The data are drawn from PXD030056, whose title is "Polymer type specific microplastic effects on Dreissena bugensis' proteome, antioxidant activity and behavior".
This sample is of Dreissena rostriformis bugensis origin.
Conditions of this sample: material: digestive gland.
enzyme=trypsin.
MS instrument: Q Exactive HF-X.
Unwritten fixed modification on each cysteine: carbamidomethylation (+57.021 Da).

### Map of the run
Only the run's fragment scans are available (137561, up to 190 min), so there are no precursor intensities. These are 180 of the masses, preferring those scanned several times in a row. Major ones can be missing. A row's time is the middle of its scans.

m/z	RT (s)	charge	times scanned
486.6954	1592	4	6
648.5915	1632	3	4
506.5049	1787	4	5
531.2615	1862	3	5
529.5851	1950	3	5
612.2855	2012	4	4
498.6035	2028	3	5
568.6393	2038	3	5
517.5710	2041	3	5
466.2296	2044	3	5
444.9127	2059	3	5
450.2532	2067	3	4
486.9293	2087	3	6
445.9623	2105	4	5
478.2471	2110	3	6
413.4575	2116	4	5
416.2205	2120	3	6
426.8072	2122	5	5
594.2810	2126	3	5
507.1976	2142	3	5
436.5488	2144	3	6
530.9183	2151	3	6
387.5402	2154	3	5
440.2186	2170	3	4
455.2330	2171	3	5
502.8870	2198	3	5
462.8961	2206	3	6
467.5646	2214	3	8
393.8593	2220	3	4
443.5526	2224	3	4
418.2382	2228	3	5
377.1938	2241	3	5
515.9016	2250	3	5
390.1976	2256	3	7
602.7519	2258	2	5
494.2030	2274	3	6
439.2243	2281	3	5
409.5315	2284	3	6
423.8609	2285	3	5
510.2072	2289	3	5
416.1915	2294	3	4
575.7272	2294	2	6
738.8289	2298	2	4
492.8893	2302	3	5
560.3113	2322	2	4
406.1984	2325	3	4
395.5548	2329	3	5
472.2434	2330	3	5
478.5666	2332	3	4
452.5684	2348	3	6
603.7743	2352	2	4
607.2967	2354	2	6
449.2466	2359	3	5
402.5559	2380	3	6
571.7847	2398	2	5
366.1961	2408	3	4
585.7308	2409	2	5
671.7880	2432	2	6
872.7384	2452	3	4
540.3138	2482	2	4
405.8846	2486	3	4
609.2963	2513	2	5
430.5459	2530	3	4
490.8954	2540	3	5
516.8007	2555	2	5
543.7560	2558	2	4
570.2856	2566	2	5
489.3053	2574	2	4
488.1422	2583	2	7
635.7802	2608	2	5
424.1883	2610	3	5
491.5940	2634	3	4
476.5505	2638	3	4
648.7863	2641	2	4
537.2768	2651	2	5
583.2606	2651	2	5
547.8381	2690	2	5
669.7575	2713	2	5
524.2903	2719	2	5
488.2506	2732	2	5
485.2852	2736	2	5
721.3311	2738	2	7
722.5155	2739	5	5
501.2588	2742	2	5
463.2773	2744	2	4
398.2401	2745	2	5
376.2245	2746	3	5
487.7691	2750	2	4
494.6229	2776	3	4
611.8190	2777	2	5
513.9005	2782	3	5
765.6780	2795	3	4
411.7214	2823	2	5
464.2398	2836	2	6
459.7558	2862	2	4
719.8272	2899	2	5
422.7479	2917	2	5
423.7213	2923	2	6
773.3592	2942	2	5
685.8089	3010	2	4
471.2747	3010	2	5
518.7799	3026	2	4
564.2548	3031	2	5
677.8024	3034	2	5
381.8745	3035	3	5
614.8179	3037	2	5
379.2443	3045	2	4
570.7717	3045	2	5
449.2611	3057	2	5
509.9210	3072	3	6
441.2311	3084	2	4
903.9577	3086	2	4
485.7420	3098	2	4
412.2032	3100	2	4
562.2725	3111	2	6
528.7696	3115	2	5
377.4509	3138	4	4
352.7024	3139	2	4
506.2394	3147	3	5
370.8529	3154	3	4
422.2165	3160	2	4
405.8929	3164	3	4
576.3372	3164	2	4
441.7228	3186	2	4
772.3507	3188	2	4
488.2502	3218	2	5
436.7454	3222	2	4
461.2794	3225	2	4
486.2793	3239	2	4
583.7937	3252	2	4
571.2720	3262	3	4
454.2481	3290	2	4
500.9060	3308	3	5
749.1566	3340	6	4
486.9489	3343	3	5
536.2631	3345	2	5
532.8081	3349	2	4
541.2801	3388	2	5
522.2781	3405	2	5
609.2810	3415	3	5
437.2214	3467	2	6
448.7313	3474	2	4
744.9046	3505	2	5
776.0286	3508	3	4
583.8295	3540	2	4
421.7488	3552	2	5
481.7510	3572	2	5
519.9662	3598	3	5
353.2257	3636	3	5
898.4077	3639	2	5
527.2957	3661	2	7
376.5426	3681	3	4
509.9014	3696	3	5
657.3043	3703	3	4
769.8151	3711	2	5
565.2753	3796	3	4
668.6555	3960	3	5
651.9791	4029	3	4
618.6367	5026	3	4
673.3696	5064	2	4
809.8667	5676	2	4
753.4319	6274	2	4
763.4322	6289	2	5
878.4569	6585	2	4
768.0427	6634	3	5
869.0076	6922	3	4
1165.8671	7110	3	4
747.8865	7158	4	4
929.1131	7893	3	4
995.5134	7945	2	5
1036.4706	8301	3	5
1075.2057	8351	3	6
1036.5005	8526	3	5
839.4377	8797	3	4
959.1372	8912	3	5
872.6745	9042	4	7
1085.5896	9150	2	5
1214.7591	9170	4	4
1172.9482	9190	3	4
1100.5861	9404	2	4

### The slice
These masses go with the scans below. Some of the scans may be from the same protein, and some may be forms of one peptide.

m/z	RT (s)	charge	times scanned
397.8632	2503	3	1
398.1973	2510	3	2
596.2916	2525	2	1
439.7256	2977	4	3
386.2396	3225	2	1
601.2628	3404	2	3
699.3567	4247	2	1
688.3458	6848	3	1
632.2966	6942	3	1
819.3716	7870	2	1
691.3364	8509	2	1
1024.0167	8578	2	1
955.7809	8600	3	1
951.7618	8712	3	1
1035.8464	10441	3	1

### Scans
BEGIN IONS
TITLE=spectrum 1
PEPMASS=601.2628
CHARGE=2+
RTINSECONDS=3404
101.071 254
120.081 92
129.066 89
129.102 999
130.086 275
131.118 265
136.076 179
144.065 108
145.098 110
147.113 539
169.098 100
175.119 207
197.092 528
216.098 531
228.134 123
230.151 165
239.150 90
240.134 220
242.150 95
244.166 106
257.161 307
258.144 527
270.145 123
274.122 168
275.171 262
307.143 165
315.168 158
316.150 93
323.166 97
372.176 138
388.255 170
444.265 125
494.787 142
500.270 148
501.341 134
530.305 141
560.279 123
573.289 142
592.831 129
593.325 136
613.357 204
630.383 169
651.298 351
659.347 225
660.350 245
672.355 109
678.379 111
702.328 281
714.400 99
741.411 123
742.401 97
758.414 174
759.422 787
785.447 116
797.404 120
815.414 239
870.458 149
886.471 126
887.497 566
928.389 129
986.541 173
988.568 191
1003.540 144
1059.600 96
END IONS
Suggested sequence: LCYNPDYEK
Confidence: 0.45
From: glutathione transferase (DPMN_000405, A0A9D4MI64, Dreissena polymorpha), if the peptide is right
Assignments:
mz,ion
129.102,y1-H2O
130.086,y1-NH3
136.076,imm. Y
147.113,y1
258.144,y2-H2O
274.122,b2
651.298,y5
928.389,y7

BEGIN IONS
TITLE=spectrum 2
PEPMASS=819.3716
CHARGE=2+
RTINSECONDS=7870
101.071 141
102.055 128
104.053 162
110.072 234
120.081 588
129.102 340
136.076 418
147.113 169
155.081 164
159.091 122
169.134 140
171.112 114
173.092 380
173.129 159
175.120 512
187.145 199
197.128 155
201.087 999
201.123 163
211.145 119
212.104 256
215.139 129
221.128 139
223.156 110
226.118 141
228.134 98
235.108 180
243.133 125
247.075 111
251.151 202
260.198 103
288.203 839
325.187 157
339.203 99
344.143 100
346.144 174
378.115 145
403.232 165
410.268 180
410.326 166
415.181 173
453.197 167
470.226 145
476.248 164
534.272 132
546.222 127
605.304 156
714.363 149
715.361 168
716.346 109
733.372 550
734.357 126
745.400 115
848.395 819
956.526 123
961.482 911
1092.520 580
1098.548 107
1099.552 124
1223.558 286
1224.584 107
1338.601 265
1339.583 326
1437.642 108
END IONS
Suggested sequence: AEVDMMLDQAMDLR
Confidence: 0.99
From: glutathione transferase (DPMN_000405, A0A9D4MI64, Dreissena polymorpha)
Assignments:
mz,ion
101.071,imm. Q
102.055,imm. E
104.053,imm. M
173.092,a2
175.120,y1
201.087,b2
247.075,internal-DM
288.203,y2
346.144,internal-VDM
378.115,internal-DMM
403.232,y3
415.181,b4
534.272,y4
546.222,b5
605.304,y5
715.361,y6-H2O
716.346,y6-NH3
733.372,y6
848.395,y7
961.482,y8
1092.520,y9
1223.558,y10
1338.601,y11
1437.642,y12

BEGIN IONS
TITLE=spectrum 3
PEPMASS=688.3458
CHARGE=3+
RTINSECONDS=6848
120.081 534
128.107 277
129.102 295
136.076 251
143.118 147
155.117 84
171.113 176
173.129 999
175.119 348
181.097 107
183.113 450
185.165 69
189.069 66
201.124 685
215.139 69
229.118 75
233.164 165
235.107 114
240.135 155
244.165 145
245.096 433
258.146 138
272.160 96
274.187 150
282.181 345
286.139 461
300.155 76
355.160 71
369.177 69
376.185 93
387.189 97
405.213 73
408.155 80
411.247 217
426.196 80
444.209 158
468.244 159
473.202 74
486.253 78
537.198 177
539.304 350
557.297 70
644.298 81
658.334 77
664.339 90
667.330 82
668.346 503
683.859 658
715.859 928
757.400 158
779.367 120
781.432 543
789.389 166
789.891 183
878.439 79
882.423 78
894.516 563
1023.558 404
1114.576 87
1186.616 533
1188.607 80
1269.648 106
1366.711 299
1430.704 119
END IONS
Suggested sequence: VTVADFPM[+15.9949]YELLDQHIR
Confidence: 0.99
From: glutathione transferase (DPMN_000405, A0A9D4MI64, Dreissena polymorpha)
Assignments:
mz,ion
120.081,imm. F
136.076,imm. Y
143.118,internal-VA-CO
171.113,internal-VA
173.129,a2
175.119,y1
183.113,b2-H2O
201.124,b2
229.118,internal-LD
245.096,internal-PM[+15.9949]
272.160,internal-TVA
282.181,b3-H2O
286.139,internal-VAD
387.189,internal-TVAD
408.155,internal-PM[+15.9949]Y
468.244,b5-H2O
486.253,b5
537.198,internal-PM[+15.9949]YE
658.334,y10-H2O²⁺
667.330,y10²⁺
668.346,y5
683.859,y11-CH4SO²⁺
715.859,y11²⁺
781.432,y6
789.389,y12²⁺
789.891,y12²⁺ iso1
882.423,y14²⁺
894.516,y7
1023.558,y8
1186.616,y9
1366.711,y11-CH4SO
1430.704,y11

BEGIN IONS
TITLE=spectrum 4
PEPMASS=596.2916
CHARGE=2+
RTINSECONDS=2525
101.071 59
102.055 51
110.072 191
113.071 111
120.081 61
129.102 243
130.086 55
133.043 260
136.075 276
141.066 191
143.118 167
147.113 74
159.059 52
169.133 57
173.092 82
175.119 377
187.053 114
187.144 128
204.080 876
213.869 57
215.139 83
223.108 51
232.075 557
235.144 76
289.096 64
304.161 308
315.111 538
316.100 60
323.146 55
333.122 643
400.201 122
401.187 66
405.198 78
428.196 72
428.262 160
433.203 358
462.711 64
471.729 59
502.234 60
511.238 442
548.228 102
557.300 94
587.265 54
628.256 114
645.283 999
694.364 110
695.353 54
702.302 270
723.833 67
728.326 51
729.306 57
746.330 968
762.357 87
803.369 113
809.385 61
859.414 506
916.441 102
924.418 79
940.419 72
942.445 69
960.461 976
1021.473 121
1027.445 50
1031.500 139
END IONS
Suggested sequence: GLPDDHEGPVR
Confidence: 0.99
From: Threonyl/alanyl tRNA synthetase SAD domain-containing protein (DPMN_074236, A0A9D3YHB1, Dreissena polymorpha)
Assignments:
mz,ion
102.055,imm. E
110.072,imm. H
143.118,a2
175.119,y1
405.198,y7²⁺
428.262,y4
462.711,y8²⁺
502.234,y9-H2O²⁺
511.238,y9²⁺
557.300,y5
694.364,y6
809.385,y7
924.418,y8
1021.473,y9
Likely co-fragmented peptide: CATITPDEER, 2+, precursor 596.27. Ions: b2 232.075, y2 304.161, b3 333.122, y3 433.203, y4 548.228, y5 645.283, y6 746.330, y7 859.414, y8 960.461, y9 1031.500

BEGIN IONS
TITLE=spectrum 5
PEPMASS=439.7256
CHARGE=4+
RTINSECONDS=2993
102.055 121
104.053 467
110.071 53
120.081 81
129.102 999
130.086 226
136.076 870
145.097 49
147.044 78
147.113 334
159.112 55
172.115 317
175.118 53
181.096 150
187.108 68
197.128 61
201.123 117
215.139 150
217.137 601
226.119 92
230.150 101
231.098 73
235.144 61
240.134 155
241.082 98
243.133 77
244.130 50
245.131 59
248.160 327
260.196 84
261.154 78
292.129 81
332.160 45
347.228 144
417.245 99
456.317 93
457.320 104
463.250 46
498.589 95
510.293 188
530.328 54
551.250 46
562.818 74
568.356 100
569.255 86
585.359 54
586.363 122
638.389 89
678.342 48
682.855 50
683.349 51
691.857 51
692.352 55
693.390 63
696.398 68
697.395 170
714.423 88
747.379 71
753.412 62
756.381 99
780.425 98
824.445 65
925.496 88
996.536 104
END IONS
Suggested sequence: not identified

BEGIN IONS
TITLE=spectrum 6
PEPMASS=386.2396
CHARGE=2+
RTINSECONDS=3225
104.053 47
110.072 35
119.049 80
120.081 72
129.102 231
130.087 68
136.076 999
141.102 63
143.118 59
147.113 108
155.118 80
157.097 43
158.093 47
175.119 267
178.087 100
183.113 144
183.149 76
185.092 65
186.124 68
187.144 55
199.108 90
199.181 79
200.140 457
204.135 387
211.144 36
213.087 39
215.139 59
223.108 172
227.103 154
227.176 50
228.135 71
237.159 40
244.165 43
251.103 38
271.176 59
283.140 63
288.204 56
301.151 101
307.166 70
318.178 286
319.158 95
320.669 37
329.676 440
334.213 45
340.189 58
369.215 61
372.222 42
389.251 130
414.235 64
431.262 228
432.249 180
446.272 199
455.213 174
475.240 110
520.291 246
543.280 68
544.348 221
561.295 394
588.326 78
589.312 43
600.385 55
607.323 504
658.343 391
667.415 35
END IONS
Suggested sequence: NLLINGK
Confidence: 0.95
From: glutathione transferase (DPMN_000405, A0A9D4MI64, Dreissena polymorpha)
Assignments:
mz,ion
129.102,y1-H2O
130.087,y1-NH3
147.113,y1
186.124,y2-H2O
200.140,a2
204.135,y2
228.135,b2
301.151,y3-NH3
318.178,y3
414.235,y4-NH3
431.262,y4
544.348,y5

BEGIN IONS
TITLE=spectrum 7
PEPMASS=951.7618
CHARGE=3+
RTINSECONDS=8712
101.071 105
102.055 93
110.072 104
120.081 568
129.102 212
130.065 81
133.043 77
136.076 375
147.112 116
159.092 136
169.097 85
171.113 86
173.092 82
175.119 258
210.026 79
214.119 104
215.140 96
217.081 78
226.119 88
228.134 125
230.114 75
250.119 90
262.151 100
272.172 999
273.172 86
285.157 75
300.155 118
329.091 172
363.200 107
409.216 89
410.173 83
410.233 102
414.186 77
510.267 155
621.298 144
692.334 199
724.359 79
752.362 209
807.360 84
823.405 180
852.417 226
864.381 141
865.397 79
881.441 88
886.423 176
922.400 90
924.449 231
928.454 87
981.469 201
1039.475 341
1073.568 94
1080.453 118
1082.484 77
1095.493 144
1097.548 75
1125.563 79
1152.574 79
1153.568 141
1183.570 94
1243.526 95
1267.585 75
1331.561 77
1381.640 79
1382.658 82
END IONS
Suggested sequence: LLLTYAGEEFEDVQYESGDGPEFSR as its M+2 isotope
Confidence: 0.50
Other contenders: LLLTYAGEEFEDVQ[+0.9840]YESGDGPEFSR as its M+1 isotope (prob. 0.40)
From: glutathione transferase (DPMN_000405, A0A9D4MI64, Dreissena polymorpha)
Assignments, taking the likeliest candidate:
mz,ion
101.071,imm. Q
102.055,imm. E
120.081,imm. F
136.076,imm. Y
175.119,y1
262.151,y2
409.216,y3
692.334,y6
807.360,y7
864.381,y8
922.400,y16-H2O²⁺
1080.453,y10
1243.526,y11
1381.640,b12

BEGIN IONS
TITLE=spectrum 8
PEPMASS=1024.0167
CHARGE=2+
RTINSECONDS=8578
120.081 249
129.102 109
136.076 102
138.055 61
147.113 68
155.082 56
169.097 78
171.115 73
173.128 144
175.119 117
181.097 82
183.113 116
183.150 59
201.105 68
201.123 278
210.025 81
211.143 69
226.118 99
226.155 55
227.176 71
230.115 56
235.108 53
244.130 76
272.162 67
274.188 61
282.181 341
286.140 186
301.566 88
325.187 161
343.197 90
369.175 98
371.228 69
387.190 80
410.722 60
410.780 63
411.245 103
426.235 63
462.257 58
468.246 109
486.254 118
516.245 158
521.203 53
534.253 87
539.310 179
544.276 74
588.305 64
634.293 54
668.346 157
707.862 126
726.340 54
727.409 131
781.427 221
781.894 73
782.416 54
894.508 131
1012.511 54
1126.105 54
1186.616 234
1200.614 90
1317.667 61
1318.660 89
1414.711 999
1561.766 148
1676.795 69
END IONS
Compared with scan 3, this peptide measures about 16.00 Da lighter. The peaks in common include that scan's b2, b5, y1, y5, y6, y7 and y9. Shifted by that mass, divided by the ion's charge: scan 3's y11 to 1414.711, y11²⁺ to 707.862.
Suggested sequence: VTVADFPMYELLDQHIR
Confidence: 0.99
From: glutathione transferase (DPMN_000405, A0A9D4MI64, Dreissena polymorpha)
Assignments:
mz,ion
120.081,imm. F
136.076,imm. Y
173.128,a2
175.119,y1
183.113,b2-H2O
201.123,b2
227.176,internal-LL
272.162,internal-TVA
282.181,b3-H2O
286.140,internal-VAD
371.228,b4
468.246,b5-H2O
486.254,b5
521.203,internal-PMYE
634.293,internal-PMYEL
668.346,y5
707.862,y11²⁺
781.427,y6
894.508,y7
1186.616,y9
1317.667,y10
1318.660,y10 iso1
1414.711,y11
1561.766,y12
1676.795,y13

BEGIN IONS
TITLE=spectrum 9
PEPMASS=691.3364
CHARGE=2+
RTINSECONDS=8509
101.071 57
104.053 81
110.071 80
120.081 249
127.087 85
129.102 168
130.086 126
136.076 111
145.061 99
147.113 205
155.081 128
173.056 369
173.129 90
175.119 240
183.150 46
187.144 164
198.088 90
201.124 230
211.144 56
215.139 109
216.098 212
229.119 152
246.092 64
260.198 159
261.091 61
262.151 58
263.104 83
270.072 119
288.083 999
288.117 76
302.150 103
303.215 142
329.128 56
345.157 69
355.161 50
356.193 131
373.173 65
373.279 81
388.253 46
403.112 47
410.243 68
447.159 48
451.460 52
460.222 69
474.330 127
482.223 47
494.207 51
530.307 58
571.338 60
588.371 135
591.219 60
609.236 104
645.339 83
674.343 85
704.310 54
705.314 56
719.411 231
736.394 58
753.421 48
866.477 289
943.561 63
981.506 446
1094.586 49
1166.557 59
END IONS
Suggested sequence: DGDLDFMNTLIK
Confidence: 0.99
From: Threonyl/alanyl tRNA synthetase SAD domain-containing protein (DPMN_074236, A0A9D3YHB1, Dreissena polymorpha)
Assignments:
mz,ion
104.053,imm. M
120.081,imm. F
129.102,y1-H2O
130.086,y1-NH3
145.061,a2
147.113,y1
173.056,b2
187.144,internal-TL-CO
198.088,internal-NT-H2O
201.124,internal-DL-CO
215.139,internal-TL
216.098,internal-NT
229.119,internal-DL
246.092,internal-MN
260.198,y2
263.104,internal-DF
270.072,b3-H2O
288.083,b3
373.279,y3
460.222,internal-MNTL
474.330,y4
494.207,internal-FMNT
571.338,y5-NH3
588.371,y5
719.411,y6
866.477,y7
981.506,y8
1094.586,y9

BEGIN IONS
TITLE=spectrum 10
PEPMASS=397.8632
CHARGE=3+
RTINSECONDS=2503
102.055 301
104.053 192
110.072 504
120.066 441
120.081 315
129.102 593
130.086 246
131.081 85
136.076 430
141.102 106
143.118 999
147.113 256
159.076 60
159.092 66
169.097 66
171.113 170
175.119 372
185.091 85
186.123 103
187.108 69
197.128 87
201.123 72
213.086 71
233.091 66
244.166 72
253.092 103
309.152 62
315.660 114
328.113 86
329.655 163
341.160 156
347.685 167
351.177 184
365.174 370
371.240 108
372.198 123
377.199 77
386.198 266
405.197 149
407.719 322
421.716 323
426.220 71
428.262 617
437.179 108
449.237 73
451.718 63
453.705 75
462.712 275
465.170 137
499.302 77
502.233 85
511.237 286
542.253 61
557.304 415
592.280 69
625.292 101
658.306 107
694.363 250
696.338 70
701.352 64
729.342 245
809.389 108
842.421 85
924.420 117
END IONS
Same neutral mass as scan 4, in a different charge state and at about the same time. Recurring here: scan 4's y4, y5, y6, y7, y7²⁺, y8, y8²⁺ and y9²⁺.
Suggested sequence: GLPDDHEGPVR
Confidence: 0.99
From: Threonyl/alanyl tRNA synthetase SAD domain-containing protein (DPMN_074236, A0A9D3YHB1, Dreissena polymorpha)
Assignments:
mz,ion
102.055,imm. E
110.072,imm. H
143.118,a2
171.113,b2
175.119,y1
186.123,y3²⁺
328.113,internal-PDD
341.160,y9³⁺
347.685,y6²⁺
371.240,y3
405.197,y7²⁺
428.262,y4
453.705,y8-H2O²⁺
462.712,y8²⁺
465.170,internal-PDDH
502.233,y9-H2O²⁺
511.237,y9²⁺
557.304,y5
694.363,y6
809.389,y7
924.420,y8

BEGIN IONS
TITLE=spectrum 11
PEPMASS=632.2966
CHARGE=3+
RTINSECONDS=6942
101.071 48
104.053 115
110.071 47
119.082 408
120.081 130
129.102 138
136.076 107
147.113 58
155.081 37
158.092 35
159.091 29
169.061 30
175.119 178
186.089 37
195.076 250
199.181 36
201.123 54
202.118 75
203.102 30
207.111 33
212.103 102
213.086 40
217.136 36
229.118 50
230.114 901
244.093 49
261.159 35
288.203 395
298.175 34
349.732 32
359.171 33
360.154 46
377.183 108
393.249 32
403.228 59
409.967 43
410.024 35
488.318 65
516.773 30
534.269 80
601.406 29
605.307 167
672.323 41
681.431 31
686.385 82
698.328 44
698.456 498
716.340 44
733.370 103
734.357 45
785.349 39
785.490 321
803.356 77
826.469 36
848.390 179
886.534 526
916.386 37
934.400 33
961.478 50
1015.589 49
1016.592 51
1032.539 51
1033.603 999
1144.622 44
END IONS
Against scan 2, this peptide measures about 257.14 Da heavier. Shared peaks include that scan's y1, y2, y3, y4, y5, y6, y7 and y8. Moved by the same mass: scan 2's b4 to 672.323 (b6 here), b5 to 803.356 (b7 here).
Suggested sequence: EKAEVDMMLDQAMDLR
Confidence: 0.99
From: glutathione transferase (DPMN_000405, A0A9D4MI64, Dreissena polymorpha)
Assignments:
mz,ion
101.071,imm. Q
104.053,imm. M
158.092,y1-NH3
175.119,y1
202.118,y3²⁺
288.203,y2
403.228,y3
534.269,y4
605.307,y5
672.323,b6
716.340,y6-NH3
733.370,y6
785.349,b7-H2O
803.356,b7
848.390,y7
916.386,b8-H2O
934.400,b8
961.478,y8

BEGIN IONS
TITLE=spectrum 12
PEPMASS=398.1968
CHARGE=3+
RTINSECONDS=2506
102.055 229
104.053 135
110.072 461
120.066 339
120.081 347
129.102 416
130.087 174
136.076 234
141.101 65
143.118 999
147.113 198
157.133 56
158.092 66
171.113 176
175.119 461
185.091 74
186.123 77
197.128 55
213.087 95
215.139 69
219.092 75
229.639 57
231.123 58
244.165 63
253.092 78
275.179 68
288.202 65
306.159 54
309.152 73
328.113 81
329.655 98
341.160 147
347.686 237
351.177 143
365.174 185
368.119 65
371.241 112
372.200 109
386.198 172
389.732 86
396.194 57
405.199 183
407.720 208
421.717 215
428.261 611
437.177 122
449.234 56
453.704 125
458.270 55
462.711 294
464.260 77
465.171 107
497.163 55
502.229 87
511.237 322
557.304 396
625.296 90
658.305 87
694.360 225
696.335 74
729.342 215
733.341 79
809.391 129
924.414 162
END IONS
Suggested sequence: GLPDDHEGPVR as its M+1 isotope
Confidence: 0.99
From: Threonyl/alanyl tRNA synthetase SAD domain-containing protein (DPMN_074236, A0A9D3YHB1, Dreissena polymorpha)
Assignments:
mz,ion
102.055,imm. E
110.072,imm. H
143.118,a2
158.092,y1-NH3
171.113,b2
175.119,y1
185.091,internal-PD-CO
186.123,y3²⁺
197.128,internal-PV
213.087,internal-PD
253.092,internal-DH
328.113,internal-PDD
341.160,y9³⁺
347.686,y6²⁺
368.119,internal-DDH
371.241,y3
396.194,y7-H2O²⁺
405.199,y7²⁺
428.261,y4
453.704,y8-H2O²⁺
462.711,y8²⁺
465.171,internal-PDDH
497.163,internal-DDHE
502.229,y9-H2O²⁺
511.237,y9²⁺
557.304,y5
694.360,y6
809.391,y7
924.414,y8

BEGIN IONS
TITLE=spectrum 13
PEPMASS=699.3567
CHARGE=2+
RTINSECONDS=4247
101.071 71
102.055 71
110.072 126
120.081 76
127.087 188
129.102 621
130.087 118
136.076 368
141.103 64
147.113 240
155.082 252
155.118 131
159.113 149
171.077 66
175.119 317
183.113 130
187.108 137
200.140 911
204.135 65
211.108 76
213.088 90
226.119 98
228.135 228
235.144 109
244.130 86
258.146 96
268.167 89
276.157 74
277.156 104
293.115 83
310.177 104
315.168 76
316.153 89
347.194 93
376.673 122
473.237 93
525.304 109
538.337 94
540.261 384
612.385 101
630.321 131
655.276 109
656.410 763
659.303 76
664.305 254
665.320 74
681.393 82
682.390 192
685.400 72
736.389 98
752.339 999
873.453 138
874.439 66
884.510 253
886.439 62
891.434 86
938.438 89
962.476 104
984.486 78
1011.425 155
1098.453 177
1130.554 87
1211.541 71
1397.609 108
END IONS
Suggested sequence: unknown

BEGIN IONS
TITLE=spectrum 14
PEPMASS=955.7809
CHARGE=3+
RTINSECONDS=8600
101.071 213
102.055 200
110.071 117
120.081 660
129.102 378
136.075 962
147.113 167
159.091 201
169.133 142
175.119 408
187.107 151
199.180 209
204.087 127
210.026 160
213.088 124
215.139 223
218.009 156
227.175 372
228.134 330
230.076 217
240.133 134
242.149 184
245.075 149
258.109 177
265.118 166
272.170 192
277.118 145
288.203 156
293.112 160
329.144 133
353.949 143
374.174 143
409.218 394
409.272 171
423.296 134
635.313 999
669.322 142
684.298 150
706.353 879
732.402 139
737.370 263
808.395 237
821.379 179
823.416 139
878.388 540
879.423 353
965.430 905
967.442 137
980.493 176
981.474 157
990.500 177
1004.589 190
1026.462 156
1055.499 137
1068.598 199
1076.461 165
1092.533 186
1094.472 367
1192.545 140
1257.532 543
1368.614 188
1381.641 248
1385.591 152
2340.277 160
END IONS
Suggested sequence: unidentified

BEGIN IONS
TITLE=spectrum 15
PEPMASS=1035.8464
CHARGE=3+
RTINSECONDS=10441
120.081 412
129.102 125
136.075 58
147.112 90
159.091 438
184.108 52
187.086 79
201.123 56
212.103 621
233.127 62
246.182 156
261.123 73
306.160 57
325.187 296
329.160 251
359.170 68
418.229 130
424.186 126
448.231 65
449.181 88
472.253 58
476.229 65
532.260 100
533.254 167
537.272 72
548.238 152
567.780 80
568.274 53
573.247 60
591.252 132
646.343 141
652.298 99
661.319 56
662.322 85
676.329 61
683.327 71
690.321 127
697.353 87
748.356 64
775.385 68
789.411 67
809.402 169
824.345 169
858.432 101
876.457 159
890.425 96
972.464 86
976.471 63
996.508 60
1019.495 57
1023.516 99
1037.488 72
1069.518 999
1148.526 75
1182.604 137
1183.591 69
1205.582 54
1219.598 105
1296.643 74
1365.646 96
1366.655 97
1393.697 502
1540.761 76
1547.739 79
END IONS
Suggested sequence: AWLDVKPSFADTFSFPNLPYYIDGDVK
Confidence: 0.98
From: glutathione transferase (DPMN_000405, A0A9D4MI64, Dreissena polymorpha)
Assignments:
mz,ion
120.081,imm. F
129.102,y1-H2O
136.075,imm. Y
147.112,y1
159.091,imm. W
184.108,internal-PN-CO
212.103,internal-PN
233.127,internal-PY-CO
246.182,y2
261.123,internal-PY
325.187,internal-PNL
359.170,internal-FPN
418.229,y4
424.186,internal-PYY
472.253,internal-FPNL
533.254,y5
537.272,internal-LPYY
646.343,y6
652.298,internal-PYYID
697.353,y12²⁺
809.402,y7
972.464,y8
1069.518,y9
1182.604,y10
1296.643,y11
1393.697,y12
1540.761,y13
1547.739,b14-H2O

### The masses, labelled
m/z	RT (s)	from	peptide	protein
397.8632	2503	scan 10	GLPDDHEGPVR	Threonyl/alanyl tRNA synthetase SAD domain-containing protein (A0A9D3YHB1)
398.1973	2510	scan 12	GLPDDHEGPVR as its M+1 isotope	Threonyl/alanyl tRNA synthetase SAD domain-containing protein (A0A9D3YHB1)
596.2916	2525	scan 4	GLPDDHEGPVR	Threonyl/alanyl tRNA synthetase SAD domain-containing protein (A0A9D3YHB1)
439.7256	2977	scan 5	unlabelled	-
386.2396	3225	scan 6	NLLINGK	glutathione transferase (A0A9D4MI64)
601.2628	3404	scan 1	LCYNPDYEK (only a guess)	glutathione transferase (A0A9D4MI64), if the peptide is right
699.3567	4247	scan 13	unlabelled	-
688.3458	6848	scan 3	VTVADFPM[+15.9949]YELLDQHIR	glutathione transferase (A0A9D4MI64)
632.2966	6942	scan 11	EKAEVDMMLDQAMDLR	glutathione transferase (A0A9D4MI64)
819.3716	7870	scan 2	AEVDMMLDQAMDLR	glutathione transferase (A0A9D4MI64)
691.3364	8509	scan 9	DGDLDFMNTLIK	Threonyl/alanyl tRNA synthetase SAD domain-containing protein (A0A9D3YHB1)
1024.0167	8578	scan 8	VTVADFPMYELLDQHIR	glutathione transferase (A0A9D4MI64)
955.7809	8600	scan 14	unlabelled	-
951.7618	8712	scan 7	LLLTYAGEEFEDVQYESGDGPEFSR as its M+2 isotope (uncertain)	glutathione transferase (A0A9D4MI64)
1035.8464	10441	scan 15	AWLDVKPSFADTFSFPNLPYYIDGDVK	glutathione transferase (A0A9D4MI64)

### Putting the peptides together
- Scans 2, 3, 6, 7, 8, 11 and 15: 6 peptides of glutathione transferase (DPMN_000405, A0A9D4MI64, Dreissena polymorpha). These scans cover residues 18-42, 44-70, 94-109, 154-170 and 206-212 of its 217 residues. Scan 1 may belong here too.
- Scans 4, 9, 10 and 12: 2 peptides of Threonyl/alanyl tRNA synthetase SAD domain-containing protein (DPMN_074236, A0A9D3YHB1, Dreissena polymorpha). These scans cover residues 187-197 and 321-332 of its 424 residues.